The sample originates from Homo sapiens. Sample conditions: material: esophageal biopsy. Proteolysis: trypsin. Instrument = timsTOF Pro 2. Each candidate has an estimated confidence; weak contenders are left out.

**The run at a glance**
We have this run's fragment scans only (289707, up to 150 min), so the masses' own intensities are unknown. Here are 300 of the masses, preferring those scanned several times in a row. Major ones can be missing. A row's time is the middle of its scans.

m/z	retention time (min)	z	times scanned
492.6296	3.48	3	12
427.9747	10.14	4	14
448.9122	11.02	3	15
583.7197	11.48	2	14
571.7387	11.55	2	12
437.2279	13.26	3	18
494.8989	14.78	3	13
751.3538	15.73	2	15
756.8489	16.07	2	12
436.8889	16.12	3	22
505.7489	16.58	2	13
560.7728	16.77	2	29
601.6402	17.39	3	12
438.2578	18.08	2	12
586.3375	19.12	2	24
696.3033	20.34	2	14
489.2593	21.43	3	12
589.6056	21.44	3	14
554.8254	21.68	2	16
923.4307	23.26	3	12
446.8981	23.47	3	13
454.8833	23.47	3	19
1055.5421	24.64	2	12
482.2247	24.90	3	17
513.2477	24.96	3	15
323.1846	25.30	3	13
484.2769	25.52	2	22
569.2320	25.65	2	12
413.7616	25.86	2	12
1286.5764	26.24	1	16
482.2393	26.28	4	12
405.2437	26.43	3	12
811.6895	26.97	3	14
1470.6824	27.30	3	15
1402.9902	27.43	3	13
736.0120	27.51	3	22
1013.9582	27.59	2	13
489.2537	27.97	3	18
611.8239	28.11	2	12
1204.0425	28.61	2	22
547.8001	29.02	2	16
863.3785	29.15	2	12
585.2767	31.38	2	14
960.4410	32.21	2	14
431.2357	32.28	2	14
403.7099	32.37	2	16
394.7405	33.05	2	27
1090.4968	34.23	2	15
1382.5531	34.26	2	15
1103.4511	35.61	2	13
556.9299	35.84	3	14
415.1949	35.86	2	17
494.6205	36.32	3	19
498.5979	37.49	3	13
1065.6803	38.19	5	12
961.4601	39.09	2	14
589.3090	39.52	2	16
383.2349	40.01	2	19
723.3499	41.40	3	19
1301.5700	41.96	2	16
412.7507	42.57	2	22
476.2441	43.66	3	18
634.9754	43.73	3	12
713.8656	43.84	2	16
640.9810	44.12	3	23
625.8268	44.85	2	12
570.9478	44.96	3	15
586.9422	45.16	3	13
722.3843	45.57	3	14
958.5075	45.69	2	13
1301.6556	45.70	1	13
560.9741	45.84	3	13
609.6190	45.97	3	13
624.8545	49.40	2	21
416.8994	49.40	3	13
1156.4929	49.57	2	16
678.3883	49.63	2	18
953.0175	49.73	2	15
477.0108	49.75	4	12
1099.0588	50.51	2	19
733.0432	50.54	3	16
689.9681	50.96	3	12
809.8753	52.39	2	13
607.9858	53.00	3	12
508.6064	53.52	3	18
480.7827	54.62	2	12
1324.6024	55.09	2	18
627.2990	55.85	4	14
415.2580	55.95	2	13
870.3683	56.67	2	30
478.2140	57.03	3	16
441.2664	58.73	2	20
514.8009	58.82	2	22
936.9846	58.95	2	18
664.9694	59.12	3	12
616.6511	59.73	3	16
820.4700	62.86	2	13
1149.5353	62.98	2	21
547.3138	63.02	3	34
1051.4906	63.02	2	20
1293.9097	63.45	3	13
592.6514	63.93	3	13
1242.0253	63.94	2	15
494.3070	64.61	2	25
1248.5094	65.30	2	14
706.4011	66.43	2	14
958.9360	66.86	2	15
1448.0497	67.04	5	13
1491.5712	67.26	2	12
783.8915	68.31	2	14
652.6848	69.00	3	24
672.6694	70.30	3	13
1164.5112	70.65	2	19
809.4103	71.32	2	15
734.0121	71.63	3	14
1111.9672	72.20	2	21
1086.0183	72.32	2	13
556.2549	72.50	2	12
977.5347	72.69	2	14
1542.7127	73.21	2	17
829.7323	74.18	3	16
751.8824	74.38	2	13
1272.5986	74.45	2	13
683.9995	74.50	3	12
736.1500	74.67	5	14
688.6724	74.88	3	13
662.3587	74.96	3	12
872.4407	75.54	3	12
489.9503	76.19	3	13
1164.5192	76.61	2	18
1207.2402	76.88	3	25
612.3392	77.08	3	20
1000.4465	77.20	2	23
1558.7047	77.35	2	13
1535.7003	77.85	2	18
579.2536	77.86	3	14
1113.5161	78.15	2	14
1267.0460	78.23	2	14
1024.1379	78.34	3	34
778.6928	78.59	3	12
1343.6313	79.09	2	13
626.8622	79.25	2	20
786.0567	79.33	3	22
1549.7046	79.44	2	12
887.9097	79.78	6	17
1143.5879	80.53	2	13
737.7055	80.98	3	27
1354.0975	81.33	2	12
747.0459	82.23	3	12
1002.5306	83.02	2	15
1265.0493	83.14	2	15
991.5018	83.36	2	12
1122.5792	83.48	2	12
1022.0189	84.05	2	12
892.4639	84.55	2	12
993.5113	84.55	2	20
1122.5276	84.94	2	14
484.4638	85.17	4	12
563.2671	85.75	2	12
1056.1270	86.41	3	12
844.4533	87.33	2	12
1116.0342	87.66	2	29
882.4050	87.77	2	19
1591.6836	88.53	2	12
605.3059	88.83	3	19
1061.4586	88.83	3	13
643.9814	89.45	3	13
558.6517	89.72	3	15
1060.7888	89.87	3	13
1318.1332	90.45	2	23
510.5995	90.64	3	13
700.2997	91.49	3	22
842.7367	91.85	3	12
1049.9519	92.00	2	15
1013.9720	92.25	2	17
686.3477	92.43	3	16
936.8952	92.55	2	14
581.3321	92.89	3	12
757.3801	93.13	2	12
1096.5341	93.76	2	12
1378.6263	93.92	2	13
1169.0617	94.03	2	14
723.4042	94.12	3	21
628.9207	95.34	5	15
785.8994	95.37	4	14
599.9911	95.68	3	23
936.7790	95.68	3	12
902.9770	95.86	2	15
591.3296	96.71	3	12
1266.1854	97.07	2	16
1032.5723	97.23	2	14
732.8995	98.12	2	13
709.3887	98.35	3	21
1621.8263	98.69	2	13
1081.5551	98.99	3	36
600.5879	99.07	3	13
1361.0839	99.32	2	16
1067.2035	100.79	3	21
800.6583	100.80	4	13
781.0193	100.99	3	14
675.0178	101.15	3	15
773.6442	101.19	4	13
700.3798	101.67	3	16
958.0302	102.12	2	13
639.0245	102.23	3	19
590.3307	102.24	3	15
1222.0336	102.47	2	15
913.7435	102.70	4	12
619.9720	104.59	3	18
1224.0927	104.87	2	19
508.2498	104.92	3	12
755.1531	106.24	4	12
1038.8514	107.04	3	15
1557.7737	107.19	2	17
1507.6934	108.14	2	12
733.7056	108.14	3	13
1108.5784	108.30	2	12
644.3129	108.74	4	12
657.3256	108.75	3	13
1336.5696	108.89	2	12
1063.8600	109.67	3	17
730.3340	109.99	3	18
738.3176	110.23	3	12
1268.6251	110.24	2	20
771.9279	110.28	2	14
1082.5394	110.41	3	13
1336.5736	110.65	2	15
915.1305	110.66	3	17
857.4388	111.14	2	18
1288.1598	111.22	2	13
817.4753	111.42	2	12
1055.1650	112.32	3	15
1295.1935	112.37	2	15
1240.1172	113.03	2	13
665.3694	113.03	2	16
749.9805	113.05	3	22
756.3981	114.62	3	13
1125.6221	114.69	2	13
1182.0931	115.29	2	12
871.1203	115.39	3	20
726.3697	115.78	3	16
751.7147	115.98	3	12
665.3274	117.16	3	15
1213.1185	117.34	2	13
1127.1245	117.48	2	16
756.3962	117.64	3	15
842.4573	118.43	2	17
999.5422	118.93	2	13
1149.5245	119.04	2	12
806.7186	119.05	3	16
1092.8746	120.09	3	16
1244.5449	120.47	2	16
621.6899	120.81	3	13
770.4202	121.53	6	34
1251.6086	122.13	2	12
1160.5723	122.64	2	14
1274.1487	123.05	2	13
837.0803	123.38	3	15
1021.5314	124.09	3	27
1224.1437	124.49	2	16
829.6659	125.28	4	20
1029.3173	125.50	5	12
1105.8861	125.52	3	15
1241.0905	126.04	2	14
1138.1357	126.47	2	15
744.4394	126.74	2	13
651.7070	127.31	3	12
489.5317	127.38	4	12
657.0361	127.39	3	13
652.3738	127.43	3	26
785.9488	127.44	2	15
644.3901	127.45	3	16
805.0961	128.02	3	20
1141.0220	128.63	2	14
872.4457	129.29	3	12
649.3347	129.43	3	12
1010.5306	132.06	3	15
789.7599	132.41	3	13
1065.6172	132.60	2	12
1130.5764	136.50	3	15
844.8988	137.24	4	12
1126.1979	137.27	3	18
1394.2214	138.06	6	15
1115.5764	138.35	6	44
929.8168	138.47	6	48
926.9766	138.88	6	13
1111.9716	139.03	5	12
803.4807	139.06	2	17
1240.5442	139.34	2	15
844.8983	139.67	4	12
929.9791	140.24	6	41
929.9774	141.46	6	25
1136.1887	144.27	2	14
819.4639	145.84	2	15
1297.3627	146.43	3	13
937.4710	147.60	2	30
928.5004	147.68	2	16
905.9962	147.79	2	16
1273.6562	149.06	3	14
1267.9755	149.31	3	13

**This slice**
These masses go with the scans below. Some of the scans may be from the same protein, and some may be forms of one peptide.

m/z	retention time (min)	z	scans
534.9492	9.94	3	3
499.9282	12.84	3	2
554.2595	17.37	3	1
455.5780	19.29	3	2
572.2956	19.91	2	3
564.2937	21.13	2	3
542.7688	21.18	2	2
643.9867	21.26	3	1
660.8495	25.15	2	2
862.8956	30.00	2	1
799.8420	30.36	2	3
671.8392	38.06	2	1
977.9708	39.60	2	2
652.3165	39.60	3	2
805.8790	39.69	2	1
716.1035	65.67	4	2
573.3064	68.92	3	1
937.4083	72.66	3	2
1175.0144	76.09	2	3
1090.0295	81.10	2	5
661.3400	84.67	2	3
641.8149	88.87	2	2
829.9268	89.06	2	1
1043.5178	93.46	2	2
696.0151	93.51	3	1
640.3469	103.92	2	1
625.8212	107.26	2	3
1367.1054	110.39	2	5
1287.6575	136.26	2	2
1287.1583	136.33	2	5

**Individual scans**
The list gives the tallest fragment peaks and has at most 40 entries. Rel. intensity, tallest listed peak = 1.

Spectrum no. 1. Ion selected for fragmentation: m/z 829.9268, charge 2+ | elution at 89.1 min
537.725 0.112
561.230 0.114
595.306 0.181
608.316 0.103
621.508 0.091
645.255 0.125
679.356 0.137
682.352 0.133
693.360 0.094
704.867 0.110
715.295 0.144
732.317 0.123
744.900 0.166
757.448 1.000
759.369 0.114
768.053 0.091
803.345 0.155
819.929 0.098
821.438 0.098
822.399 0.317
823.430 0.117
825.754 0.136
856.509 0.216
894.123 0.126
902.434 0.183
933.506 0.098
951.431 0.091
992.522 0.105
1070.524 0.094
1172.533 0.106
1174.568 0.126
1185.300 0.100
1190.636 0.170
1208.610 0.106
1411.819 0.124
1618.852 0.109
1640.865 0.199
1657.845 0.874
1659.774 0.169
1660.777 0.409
Peptide: AVQM[+15.9949]DELVPLGELTK
Assignment confidence: 60%
Peak labels:
757.448,y7
856.509,y8 +V
561.230,b5
803.345,b7 +EL
902.434,b8 +V
821.438,precursor-NH3++

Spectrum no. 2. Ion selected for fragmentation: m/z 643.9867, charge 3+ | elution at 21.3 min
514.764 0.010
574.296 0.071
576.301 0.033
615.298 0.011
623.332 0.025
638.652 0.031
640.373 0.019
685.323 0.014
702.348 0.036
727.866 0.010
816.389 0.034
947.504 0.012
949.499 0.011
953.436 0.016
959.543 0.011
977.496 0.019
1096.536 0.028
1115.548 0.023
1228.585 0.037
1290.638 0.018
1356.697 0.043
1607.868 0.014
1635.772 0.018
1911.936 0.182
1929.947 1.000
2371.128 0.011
Peptide: LRQEIYSSHNQPSTGGR
Assignment confidence: 90%
Peak labels:
702.348,y7
816.389,y8 +N
640.373,b5
977.496,b8 +YSS
1228.585,b10 +HN
685.323,y7-NH3
1096.536,b9-H2O
949.499,a8
1929.947,precursor

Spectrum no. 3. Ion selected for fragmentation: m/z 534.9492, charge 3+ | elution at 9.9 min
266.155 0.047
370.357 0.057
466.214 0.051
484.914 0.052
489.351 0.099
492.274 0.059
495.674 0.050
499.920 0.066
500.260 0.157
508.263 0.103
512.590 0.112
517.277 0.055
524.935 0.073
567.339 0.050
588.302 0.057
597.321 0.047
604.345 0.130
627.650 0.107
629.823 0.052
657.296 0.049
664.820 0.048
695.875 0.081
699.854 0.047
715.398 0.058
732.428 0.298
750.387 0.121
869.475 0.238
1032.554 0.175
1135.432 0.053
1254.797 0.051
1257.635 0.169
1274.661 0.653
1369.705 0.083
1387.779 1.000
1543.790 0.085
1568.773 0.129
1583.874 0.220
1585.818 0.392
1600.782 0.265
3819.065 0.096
Peptide: SQLNQYHKDVSKR
Assignment confidence: 90%
Peak labels:
604.345,y5
732.428,y6 +K
1032.554,y8 +YH
1274.661,y10 +NQ
500.260,b8++
715.398,y6-NH3
508.263,y8-NH3++
1257.635,y10-NH3

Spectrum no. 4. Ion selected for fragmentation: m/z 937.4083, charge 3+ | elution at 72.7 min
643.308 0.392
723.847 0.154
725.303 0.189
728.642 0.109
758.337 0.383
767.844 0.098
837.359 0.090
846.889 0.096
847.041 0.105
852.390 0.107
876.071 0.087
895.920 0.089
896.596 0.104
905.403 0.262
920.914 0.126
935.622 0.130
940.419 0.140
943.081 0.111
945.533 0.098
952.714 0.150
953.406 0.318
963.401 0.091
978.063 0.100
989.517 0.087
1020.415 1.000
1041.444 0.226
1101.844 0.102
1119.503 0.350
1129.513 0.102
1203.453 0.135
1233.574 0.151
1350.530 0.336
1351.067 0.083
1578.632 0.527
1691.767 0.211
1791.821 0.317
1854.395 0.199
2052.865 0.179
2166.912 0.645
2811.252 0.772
Peptide: KEVEETDEM[+15.9949]DQVELVDFDPNQER
Assignment confidence: 90%
Peak labels:
643.308,y5
758.337,y6 +D
905.403,y7 +F
1020.415,y8 +D
1119.503,y9 +V
852.390,y14++
1350.530,b11
725.303,b12++ +V
1578.632,b13 +E
953.406,b16++ +LVD
2052.865,b17 +F
837.359,b14-H2O++

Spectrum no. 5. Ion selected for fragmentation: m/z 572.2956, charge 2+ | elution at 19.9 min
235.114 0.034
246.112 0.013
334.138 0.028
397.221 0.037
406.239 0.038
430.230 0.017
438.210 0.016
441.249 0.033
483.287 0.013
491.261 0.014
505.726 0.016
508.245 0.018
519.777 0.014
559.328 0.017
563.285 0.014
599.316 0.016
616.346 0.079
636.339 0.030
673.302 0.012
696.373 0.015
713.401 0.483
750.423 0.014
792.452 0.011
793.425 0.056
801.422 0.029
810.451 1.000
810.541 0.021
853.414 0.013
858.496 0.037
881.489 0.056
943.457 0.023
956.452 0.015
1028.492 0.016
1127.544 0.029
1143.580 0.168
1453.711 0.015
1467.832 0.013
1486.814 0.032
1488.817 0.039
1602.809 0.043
Peptide: DFAPPGQQKR
Assignment confidence: 99%
Peak labels:
559.328,y4
616.346,y5 +G
713.401,y6 +P
810.451,y7 +P
881.489,y8 +A
441.249,y8++
334.138,b3 +DFA
696.373,y6-NH3
793.425,y7-NH3
397.221,y7-NH3++
563.285,precursor-H2O++
1143.580,precursor
508.245,int. PPGQQ
636.339,int. PPGQQK

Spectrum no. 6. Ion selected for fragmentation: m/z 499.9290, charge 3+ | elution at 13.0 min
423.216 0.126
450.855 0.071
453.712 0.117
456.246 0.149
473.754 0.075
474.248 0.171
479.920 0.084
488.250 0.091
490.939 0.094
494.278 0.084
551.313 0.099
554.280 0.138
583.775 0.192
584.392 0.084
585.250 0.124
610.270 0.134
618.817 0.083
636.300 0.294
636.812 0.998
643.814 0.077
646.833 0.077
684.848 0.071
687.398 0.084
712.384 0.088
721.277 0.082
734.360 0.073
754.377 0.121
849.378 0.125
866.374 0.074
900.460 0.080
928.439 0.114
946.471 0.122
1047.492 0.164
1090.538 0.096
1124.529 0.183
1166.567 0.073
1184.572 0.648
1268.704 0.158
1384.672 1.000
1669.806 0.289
Peptide: ILSHTEEHKKFE
Assignment confidence: 99%
Peak labels:
423.216,y3 +KFE
551.313,y4 +K
946.471,y7 +EEH
1047.492,y8 +T
1184.572,y9 +H
636.300,y10++ +S
1384.672,y11 +L
928.439,y7-H2O
1166.567,y9-H2O
583.775,y9-H2O++

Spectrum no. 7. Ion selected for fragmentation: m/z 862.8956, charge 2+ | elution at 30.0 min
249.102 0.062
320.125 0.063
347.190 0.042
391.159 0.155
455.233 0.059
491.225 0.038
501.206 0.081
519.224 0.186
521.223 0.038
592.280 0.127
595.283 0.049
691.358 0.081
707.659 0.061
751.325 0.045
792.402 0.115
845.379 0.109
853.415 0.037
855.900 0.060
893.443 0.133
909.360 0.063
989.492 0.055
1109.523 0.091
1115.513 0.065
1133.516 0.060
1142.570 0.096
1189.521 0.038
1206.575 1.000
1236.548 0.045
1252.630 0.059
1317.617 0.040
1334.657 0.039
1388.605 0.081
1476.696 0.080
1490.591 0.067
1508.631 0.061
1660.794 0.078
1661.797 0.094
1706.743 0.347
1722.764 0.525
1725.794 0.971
Peptide: M[+15.9949]TAAQPSETTVGNM[+15.9949]VR
Assignment confidence: 99%
Peak labels:
592.280,y5
691.358,y6 +V
792.402,y7 +T
893.443,y8 +T
1109.523,y10 +SE
1206.575,y11 +P
1334.657,y12 +Q
1476.696,y14 +AA
320.125,b3 +M[+15.9949]TA
391.159,b4 +A
519.224,b5 +Q
1133.516,b11
1142.570,y11-CH4SO
595.283,y11-NH3++
1317.617,y12-NH3
501.206,b5-H2O
1115.513,b11-H2O
491.225,a5

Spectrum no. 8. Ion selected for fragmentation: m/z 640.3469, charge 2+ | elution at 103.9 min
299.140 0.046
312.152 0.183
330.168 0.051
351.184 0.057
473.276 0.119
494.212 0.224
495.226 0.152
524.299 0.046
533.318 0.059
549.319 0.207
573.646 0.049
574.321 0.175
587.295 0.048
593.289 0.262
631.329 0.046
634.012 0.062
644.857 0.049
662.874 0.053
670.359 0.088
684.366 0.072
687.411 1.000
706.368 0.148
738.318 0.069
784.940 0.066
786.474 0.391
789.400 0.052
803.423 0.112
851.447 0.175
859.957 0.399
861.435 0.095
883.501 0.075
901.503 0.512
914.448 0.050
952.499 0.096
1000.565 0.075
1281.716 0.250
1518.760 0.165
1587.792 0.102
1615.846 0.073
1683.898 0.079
Peptide: not identified

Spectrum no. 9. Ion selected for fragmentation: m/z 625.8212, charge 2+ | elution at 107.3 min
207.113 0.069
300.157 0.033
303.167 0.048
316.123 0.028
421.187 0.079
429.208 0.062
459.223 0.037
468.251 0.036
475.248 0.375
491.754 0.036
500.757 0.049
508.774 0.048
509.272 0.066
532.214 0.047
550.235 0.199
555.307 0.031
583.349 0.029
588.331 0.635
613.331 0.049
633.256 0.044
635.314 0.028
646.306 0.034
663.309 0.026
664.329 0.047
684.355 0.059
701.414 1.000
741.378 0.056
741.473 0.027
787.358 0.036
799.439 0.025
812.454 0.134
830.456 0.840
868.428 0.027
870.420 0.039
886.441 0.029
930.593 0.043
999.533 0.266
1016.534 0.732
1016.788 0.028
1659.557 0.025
Peptide: SFWELIGEAAK
Assignment confidence: 99%
Peak labels:
475.248,y5
588.331,y6 +I
701.414,y7 +L
830.456,y8 +E
1016.534,y9 +W
508.774,y9++
421.187,b3 +SFW
663.309,b5 +EL
532.214,b4-H2O
207.113,a2
635.314,a5
429.208,int. WEL

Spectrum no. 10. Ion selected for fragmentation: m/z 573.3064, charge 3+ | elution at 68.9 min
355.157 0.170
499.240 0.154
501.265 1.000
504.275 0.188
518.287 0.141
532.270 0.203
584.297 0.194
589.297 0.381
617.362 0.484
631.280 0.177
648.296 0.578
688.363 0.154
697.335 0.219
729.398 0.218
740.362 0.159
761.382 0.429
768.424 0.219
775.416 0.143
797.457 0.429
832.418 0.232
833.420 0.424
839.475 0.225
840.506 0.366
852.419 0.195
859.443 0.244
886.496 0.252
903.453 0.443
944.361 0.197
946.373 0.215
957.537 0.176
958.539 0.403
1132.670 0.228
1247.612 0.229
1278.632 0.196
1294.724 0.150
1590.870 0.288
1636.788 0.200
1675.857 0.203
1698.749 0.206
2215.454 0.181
Peptide: LKEVFPTAALM[+15.9949]PGAEK
Assignment confidence: 90%
Peak labels:
501.265,y5
648.296,y6 +M[+15.9949]
761.382,y7 +L
832.418,y8 +A
903.453,y9 +A
617.362,b5
886.496,b8 +PTA
957.537,b9 +A
584.297,y6-CH4SO
631.280,y6-NH3
768.424,y8-CH4SO
797.457,b7-H2O
355.157,int. PGAE
504.275,int. KEVF

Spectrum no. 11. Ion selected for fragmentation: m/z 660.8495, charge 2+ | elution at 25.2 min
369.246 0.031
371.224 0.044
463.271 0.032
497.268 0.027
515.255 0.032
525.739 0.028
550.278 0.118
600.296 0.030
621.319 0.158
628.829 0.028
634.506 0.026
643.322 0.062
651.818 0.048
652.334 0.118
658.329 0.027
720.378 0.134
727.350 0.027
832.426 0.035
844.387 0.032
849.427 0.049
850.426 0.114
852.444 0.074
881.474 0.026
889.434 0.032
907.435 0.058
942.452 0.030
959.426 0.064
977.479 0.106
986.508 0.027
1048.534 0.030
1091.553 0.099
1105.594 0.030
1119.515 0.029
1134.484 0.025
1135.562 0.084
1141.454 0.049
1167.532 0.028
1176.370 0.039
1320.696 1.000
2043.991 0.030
Peptide: KTAIEDSIQTSK
Assignment confidence: 90%
Peak labels:
907.435,y8
1091.553,y10 +AI
658.329,b6
986.508,b9 +SIQ
889.434,y8-H2O
727.350,b7-H2O
652.334,precursor-NH3++
1320.696,precursor
Looks chimeric with: LASAQEVAGSTSAK, 2+, precursor 660.34. Ions: b6 600.296, y7 621.319, y9 849.427, y11 1048.534, y12 1135.562

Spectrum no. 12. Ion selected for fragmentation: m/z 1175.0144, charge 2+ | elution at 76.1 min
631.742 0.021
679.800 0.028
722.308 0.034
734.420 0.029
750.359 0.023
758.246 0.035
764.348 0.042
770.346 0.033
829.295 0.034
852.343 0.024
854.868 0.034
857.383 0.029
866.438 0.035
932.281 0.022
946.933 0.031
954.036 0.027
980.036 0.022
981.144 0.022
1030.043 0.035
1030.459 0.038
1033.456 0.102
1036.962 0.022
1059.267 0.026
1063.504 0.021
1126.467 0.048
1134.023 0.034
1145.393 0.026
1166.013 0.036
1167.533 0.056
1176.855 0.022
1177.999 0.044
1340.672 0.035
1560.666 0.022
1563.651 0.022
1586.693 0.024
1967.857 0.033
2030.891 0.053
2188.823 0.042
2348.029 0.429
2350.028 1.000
Peptide: YM[+15.9949]VNFVSGSSDIPGDPNNEYK
Assignment confidence: 60%
Peak labels:
764.348,y6
1033.456,y9 +PGD
770.346,b6
857.383,b7 +S
1166.013,precursor-H2O++

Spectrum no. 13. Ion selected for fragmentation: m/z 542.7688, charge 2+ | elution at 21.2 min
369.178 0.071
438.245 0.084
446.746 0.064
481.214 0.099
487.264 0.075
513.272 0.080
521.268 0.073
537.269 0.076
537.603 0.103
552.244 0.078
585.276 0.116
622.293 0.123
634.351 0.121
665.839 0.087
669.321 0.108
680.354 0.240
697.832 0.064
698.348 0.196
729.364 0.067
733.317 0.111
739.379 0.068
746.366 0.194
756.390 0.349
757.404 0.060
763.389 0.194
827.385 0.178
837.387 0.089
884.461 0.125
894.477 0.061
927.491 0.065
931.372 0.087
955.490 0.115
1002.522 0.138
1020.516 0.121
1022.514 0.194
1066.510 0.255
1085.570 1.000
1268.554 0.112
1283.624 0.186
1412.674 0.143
Peptide: EKELM[+15.9949]GFSK
Assignment confidence: 99%
Peak labels:
585.276,y5
698.348,y6 +L
827.385,y7 +E
955.490,y8 +K
521.268,y5-CH4SO
680.354,y6-H2O
369.178,b3-H2O

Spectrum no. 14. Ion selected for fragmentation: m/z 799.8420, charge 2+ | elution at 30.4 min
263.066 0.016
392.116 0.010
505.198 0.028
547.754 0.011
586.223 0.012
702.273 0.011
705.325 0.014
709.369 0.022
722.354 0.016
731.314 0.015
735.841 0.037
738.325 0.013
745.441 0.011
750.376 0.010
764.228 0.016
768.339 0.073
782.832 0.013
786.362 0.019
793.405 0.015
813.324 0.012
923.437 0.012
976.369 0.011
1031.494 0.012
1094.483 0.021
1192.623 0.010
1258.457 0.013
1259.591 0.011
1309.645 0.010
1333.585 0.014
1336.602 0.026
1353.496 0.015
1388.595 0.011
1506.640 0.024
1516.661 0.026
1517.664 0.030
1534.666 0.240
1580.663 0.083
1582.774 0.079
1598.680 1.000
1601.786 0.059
Peptide: M[+15.9949]DEIGNHYTEM[+15.9949]VK
Assignment confidence: 90%
Peak labels:
786.362,y6
923.437,y7 +H
1094.483,y9 +GN
547.754,y9++
1336.602,y11 +EI
263.066,b2 +M[+15.9949]D
392.116,b3 +E
505.198,b4 +I
813.324,b7 +GNH
976.369,b8 +Y
1353.496,b11 +TEM[+15.9949]
768.339,y6-H2O

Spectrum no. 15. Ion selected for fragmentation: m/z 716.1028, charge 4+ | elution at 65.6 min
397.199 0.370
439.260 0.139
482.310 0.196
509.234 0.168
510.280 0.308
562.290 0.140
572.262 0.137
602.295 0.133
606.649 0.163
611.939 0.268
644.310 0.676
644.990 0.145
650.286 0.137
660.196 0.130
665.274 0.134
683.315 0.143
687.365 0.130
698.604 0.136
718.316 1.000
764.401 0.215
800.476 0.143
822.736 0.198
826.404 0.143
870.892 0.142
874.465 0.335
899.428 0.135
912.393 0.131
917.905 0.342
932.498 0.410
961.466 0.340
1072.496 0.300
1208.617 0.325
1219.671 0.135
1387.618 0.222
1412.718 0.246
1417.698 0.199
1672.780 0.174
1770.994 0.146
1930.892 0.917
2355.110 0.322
Peptide: not identified

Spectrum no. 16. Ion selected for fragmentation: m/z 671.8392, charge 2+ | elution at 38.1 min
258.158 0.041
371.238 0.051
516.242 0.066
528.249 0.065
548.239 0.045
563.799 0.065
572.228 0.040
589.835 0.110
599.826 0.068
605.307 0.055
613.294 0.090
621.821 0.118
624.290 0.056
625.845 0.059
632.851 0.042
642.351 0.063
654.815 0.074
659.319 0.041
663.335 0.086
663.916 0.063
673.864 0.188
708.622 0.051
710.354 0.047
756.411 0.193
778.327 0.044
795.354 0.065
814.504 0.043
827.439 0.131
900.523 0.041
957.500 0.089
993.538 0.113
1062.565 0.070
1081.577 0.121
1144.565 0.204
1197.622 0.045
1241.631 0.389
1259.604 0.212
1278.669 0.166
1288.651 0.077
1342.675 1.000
Peptide: TPSTEAAHIM[+15.9949]LR
Assignment confidence: 90%
Peak labels:
756.411,y6
827.439,y7 +A
1144.565,y10 +STE
1241.631,y11 +P
795.354,b8
371.238,y3-CH4SO
993.538,y9-CH4SO

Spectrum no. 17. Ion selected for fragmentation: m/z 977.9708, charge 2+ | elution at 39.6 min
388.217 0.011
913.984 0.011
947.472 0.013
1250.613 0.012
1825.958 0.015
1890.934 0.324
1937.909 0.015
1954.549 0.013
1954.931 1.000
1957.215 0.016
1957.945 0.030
Peptide: SGTGIAAM[+31.9898]SVM[+15.9949]RPEQIMK
Assignment confidence: 15%
Next best: SGTGIAAM[+31.9898]SVMRPEQIM[+15.9949]K (confidence 10%); SGTGIAAMSVM[+31.9898]RPEQIM[+15.9949]K (confidence 10%)
Peak labels under the best match:
1954.931,precursor

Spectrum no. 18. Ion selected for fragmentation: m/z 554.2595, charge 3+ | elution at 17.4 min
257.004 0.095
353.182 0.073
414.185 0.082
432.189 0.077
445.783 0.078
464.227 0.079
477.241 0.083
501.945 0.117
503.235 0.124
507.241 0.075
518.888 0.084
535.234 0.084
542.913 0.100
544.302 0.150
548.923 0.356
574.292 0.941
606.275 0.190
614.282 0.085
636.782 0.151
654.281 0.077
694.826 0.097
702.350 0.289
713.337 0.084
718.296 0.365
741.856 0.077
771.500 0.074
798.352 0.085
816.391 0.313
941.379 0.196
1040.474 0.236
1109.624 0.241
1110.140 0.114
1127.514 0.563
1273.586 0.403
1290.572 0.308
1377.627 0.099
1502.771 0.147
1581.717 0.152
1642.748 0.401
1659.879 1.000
Peptide: QEIYSSHNQPSTGGR
Assignment confidence: 99%
Peak labels:
477.241,y5
574.292,y6 +P
702.350,y7 +Q
816.391,y8 +N
1040.474,y10 +SH
1127.514,y11 +S
1290.572,y12 +Y
636.782,y12-H2O++
353.182,b3-H2O
414.185,b7-H2O++
535.234,b9-H2O++

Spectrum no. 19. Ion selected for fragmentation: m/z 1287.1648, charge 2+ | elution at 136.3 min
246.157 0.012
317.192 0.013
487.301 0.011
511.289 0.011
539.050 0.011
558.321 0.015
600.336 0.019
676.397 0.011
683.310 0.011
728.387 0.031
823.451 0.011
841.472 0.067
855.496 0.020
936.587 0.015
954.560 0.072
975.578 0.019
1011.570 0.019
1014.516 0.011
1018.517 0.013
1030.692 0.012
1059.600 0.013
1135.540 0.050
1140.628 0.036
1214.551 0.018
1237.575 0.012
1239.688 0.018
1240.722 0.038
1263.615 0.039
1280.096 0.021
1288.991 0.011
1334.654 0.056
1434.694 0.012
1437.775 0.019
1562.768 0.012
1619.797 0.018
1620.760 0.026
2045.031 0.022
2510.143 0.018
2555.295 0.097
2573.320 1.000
Peptide: AVSSAIAQLLGEVAQGNENYAGIAAR
Assignment confidence: 99%
Peak labels:
246.157,y2 +AR
317.192,y3 +A
487.301,y5 +GI
1135.540,y11
1263.615,y12 +Q
1334.654,y13 +A
1562.768,y15 +EV
1619.797,y16 +G
2045.031,y20
600.336,b7
728.387,b8 +Q
841.472,b9 +L
954.560,b10 +L
1011.570,b11 +G
1140.628,b12 +E
1239.688,b13 +V
1014.516,y20-NH3++
511.289,b6-H2O
823.451,b9-H2O
2573.320,precursor

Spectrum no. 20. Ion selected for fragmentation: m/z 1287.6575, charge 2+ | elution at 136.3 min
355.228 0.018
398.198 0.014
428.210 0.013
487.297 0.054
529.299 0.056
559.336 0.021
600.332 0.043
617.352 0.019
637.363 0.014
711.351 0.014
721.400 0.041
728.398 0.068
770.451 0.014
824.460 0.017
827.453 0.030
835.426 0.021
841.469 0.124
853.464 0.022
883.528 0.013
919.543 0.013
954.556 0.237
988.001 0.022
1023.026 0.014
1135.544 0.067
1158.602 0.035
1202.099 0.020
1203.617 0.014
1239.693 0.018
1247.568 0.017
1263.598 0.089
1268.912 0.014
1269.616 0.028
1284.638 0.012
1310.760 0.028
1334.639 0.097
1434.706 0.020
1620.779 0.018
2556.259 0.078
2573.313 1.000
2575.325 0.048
Peptide: AVSSAIAQLLGEVAQGNENYAGIAAR via the M+1 peak
Assignment confidence: 90%
Peak labels:
487.297,y5
721.400,y7 +YA
835.426,y8 +N
1135.544,y11 +GNE
1263.598,y12 +Q
1334.639,y13 +A
1023.026,y20++
1158.602,y23++ +SAI
1202.099,y24++ +S
529.299,b6
600.332,b7 +A
728.398,b8 +Q
841.469,b9 +L
954.556,b10 +L
1239.693,b13 +GEV
398.198,b5-H2O
824.460,b9-NH3
2573.313,precursor
428.210,int. EVAQ

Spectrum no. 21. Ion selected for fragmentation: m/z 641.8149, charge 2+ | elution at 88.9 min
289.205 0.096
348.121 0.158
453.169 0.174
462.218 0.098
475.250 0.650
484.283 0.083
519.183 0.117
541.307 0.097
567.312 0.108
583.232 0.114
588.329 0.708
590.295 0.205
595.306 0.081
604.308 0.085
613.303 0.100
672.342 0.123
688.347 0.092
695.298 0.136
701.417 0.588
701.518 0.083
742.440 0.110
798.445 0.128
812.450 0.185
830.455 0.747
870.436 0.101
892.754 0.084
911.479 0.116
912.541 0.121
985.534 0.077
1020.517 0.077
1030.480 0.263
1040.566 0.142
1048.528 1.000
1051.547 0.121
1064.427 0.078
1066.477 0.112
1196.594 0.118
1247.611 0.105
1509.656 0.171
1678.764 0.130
Relative to scan 9, the neutral mass is about 31.99 Da heavier. The peaks in common include scan 9's y5, y6, y7 and y8. Shifted by that mass: scan 9's b3 to 453.169, b5 to 695.298, y9 to 1048.528.
Peptide: SFW[+31.9898]ELIGEAAK
Assignment confidence: 90%
Peak labels:
475.250,y5
588.329,y6 +I
701.417,y7 +L
830.455,y8 +E
1048.528,y9 +W[+31.9898]
453.169,b3 +SFW[+31.9898]
695.298,b5 +EL
812.450,y8-H2O

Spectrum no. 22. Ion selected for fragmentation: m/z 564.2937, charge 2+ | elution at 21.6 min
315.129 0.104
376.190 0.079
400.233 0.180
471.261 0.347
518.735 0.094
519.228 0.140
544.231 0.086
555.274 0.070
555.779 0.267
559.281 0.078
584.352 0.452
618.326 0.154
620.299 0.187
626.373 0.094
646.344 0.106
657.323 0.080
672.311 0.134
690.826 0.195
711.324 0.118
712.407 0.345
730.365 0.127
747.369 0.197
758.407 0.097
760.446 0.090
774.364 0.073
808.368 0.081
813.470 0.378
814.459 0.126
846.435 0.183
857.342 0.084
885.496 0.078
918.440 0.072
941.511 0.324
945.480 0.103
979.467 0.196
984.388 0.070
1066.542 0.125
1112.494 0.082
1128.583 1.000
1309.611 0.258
Peptide: GEGATQLAPQR
Assignment confidence: 99%
Peak labels:
400.233,y3 +PQR
471.261,y4 +A
584.352,y5 +L
712.407,y6 +Q
813.470,y7 +T
941.511,y9 +GA
315.129,b4
544.231,b6 +TQ
657.323,b7 +L
711.324,b8-NH3
808.368,b9-NH3
555.779,precursor-NH3++
Looks chimeric with: KALAAGGYDVEKNNSR, 3+, precursor 564.96. Ions: y3 376.190, y5 618.326, y6 747.369, y7 846.435, y12 1309.611

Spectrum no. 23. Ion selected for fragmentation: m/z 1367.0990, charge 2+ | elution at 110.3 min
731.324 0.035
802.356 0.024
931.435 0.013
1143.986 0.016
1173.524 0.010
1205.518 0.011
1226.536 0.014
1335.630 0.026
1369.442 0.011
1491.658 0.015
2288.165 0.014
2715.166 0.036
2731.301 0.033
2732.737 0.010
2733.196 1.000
Peptide: FGQDFSTFLEAGVEM[+15.9949]AGQAPSQEDR
Assignment confidence: 60%
Peak labels:
731.324,y6
802.356,y7 +A
1205.518,y11
1226.536,b11-NH3
2733.196,precursor

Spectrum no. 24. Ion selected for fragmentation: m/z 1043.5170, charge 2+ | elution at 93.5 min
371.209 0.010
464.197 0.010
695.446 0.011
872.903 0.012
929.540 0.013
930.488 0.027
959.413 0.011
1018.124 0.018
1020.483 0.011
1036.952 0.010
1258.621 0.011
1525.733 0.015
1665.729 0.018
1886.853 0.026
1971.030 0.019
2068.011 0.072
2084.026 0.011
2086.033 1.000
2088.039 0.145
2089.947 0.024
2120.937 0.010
Peptide: DNPHFQSGETSIVISDVLK
Assignment confidence: 60%
Peak labels:
1971.030,y18
464.197,b4
1525.733,b14
2086.033,precursor

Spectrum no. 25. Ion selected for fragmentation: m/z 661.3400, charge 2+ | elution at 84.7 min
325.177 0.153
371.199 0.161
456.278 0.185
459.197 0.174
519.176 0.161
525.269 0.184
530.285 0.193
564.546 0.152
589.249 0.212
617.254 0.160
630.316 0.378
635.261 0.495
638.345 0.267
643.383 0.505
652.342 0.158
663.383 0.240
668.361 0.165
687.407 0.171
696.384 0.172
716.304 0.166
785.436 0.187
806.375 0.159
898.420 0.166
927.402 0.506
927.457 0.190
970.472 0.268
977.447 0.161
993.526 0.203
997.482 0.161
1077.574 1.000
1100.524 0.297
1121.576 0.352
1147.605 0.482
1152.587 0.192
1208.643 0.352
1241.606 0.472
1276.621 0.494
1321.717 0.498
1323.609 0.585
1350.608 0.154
Peptide: no confident match

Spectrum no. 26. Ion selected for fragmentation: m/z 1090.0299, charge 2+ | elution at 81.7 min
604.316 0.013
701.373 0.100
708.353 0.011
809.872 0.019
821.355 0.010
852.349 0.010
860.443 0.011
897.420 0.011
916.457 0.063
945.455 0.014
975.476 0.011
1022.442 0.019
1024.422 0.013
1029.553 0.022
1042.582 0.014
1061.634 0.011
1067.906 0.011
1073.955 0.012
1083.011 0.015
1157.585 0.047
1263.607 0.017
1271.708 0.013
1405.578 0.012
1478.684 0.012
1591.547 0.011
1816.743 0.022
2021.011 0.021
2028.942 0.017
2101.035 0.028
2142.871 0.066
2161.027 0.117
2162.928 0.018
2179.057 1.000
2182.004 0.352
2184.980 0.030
Peptide: FGQAATM[+15.9949]EGIGAIGGTPPAFNR
Assignment confidence: 90%
Peak labels:
604.316,y5
701.373,y6 +P
916.457,y9 +GGT
1029.553,y10 +I
1157.585,y12 +GA
852.349,b8
1022.442,b10 +GI
1263.607,b13 +GAI
1478.684,b16 +GGT
2179.057,precursor

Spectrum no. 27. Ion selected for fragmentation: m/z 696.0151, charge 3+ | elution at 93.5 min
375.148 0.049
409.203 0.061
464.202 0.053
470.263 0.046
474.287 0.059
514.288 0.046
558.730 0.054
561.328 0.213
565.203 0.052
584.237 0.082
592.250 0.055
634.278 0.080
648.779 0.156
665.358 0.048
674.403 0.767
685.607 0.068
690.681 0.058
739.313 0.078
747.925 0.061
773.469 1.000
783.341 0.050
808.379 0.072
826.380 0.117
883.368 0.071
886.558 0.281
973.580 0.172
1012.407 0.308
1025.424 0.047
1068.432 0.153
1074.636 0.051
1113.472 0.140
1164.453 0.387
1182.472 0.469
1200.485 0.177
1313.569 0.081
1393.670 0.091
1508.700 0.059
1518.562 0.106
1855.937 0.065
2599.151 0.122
Peptide: DNPHFQSGETSIVISDVLK
Assignment confidence: 99%
Peak labels:
474.287,y4
561.328,y5 +S
674.403,y6 +I
773.469,y7 +V
886.558,y8 +I
973.580,y9 +S
1074.636,y10 +T
739.313,b6
883.368,b8 +SG
1012.407,b9 +E
1113.472,b10 +T
1200.485,b11 +S
1313.569,b12 +I
665.358,y13-H2O++
1182.472,b11-H2O
648.779,b12-NH3++
1508.700,b14-NH3
375.148,int. SGET

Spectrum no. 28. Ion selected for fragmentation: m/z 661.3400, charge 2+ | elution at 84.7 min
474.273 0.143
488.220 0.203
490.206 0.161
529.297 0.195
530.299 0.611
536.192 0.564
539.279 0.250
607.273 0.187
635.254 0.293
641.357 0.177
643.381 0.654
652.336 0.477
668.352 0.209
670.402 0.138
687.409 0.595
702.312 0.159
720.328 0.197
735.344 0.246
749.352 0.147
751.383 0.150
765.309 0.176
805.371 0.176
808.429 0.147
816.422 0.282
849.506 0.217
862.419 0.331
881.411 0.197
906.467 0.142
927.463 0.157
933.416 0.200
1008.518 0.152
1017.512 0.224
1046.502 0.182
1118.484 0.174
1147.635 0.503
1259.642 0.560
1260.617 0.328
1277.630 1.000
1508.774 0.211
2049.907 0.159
Peptide: unidentified

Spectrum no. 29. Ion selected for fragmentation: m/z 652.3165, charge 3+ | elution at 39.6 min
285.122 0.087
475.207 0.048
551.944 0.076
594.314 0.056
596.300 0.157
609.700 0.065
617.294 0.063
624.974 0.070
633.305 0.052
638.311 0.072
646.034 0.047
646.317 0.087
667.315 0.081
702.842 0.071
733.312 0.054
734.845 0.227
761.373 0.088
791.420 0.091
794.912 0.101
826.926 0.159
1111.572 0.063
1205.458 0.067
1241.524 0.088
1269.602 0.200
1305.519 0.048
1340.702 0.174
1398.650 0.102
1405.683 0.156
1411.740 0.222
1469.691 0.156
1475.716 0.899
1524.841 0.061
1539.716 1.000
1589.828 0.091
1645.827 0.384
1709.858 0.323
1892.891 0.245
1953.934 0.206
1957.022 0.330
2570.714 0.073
Peptide: SGTGIAAM[+15.9949]SVMRPEQIM[+31.9898]K
Assignment confidence: 15%
Next best: SGTGIAAMSVM[+15.9949]RPEQIM[+31.9898]K (confidence 15%)
Peak labels under the best match:
734.845,y12++
1539.716,y13 +A
826.926,y14++ +I
1709.858,y15 +G
638.311,b13++
702.842,b14++ +E
1645.827,b16 +QI
617.294,y10-NH3++
761.373,y13-H2O++
285.122,b4-H2O
646.317,precursor-H2O+++

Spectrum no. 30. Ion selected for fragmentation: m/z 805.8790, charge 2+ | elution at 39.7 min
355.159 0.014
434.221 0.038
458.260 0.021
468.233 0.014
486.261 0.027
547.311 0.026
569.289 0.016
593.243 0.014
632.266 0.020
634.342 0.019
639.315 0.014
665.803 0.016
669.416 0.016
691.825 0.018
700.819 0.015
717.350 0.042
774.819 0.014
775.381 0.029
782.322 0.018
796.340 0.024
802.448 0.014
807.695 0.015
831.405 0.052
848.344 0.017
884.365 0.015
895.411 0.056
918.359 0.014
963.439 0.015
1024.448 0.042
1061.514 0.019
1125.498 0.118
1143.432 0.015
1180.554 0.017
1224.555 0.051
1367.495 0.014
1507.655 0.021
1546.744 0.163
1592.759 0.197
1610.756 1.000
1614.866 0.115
Peptide: IN[+0.9840]GTVTENM[+15.9949]SLTDAK
Assignment confidence: 95%
Peak labels:
434.221,y4
547.311,y5 +L
634.342,y6 +S
895.411,y8 +NM[+15.9949]
1024.448,y9 +E
1125.498,y10 +T
1224.555,y11 +V
691.825,y13++ +GT
486.261,b5
468.233,b5-H2O
569.289,b6-H2O
458.260,a5

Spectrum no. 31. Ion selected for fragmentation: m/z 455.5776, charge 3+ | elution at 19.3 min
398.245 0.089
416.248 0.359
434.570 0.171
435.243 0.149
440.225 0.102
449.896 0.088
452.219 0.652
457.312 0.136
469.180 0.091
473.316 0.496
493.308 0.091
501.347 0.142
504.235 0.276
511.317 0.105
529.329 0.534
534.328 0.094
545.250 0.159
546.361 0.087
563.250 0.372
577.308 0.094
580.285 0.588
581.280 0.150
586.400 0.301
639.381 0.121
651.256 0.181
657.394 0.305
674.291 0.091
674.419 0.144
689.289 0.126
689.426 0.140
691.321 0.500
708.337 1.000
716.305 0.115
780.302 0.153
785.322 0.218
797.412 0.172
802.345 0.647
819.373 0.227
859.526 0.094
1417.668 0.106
Peptide: KSTVLQQQYNR
Assignment confidence: 99%
Peak labels:
452.219,y3 +YNR
580.285,y4 +Q
708.337,y5 +Q
416.248,b4
529.329,b5 +L
657.394,b6 +Q
563.250,y4-NH3
691.321,y5-NH3
819.373,y6-NH3
398.245,b4-H2O
511.317,b5-H2O
639.381,b6-H2O
449.896,precursor-NH3+++

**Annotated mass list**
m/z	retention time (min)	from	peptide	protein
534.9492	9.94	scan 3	SQLNQYHKDVSKR	POF1B
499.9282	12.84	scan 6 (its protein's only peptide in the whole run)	ILSHTEEHKKFE	HACD2 (rests on one peptide)
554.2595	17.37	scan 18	QEIYSSHNQPSTGGR	POF1B
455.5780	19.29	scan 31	KSTVLQQQYNR	TLN1
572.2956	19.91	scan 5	DFAPPGQQKR	TMEM109
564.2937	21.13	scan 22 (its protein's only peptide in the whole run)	GEGATQLAPQR	ITGB7 (rests on one peptide)
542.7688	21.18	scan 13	EKELM[+15.9949]GFSK	SMC4
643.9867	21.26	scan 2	LRQEIYSSHNQPSTGGR	POF1B
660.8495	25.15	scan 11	KTAIEDSIQTSK	SAMD9
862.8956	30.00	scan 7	M[+15.9949]TAAQPSETTVGNM[+15.9949]VR	EIF2B2
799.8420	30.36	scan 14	M[+15.9949]DEIGNHYTEM[+15.9949]VK	POF1B
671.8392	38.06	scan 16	TPSTEAAHIM[+15.9949]LR	TJP1
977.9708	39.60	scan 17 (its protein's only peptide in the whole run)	SGTGIAAM[+31.9898]SVM[+15.9949]RPEQIMK (only a guess)	ATP6V0C, if the peptide is right (rests on one peptide)
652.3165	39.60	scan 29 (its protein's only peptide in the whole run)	SGTGIAAM[+15.9949]SVMRPEQIM[+31.9898]K (only a guess)	ATP6V0C, if the peptide is right (rests on one peptide)
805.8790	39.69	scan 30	IN[+0.9840]GTVTENM[+15.9949]SLTDAK	TJP1
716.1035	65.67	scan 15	unassigned	-
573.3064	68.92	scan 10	LKEVFPTAALM[+15.9949]PGAEK	PUDP
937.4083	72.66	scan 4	KEVEETDEM[+15.9949]DQVELVDFDPNQER	DNAJA1
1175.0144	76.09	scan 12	YM[+15.9949]VNFVSGSSDIPGDPNNEYK (uncertain)	SAMD9, if the peptide is right
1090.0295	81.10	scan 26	FGQAATM[+15.9949]EGIGAIGGTPPAFNR	NONO
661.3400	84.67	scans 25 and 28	unassigned	-
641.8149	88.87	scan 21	SFW[+31.9898]ELIGEAAK	S100A14
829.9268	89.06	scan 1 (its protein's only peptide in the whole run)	AVQM[+15.9949]DELVPLGELTK (uncertain)	UNC13D, if the peptide is right (rests on one peptide)
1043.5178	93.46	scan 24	DNPHFQSGETSIVISDVLK (uncertain)	TJP1, if the peptide is right
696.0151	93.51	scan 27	DNPHFQSGETSIVISDVLK	TJP1
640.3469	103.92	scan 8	unassigned	-
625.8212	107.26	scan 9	SFWELIGEAAK	S100A14
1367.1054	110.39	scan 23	FGQDFSTFLEAGVEM[+15.9949]AGQAPSQEDR (uncertain)	TLN1, if the peptide is right
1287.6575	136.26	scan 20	AVSSAIAQLLGEVAQGNENYAGIAAR via the M+1 peak	TLN1
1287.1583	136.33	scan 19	AVSSAIAQLLGEVAQGNENYAGIAAR	TLN1

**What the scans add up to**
- Scans 2, 3, 14 and 18: 4 peptides of Protein POF1B (POF1B, Q8WVV4). These scans cover residues 453-465, 480-492 and 527-543 of its 589 residues.
- Scans 16, 27 and 30: 3 peptides of Tight junction protein 1 (TJP1, Q07157). These scans cover residues 43-61, 232-246 and 976-987 of its 1748 residues. Scan 24 may belong here too.
- Scans 19, 20 and 31: 2 peptides of Talin-1 (TLN1, Q9Y490). These scans cover residues 428-438 and 1097-1122 of its 2541 residues. Scan 23 may belong here too.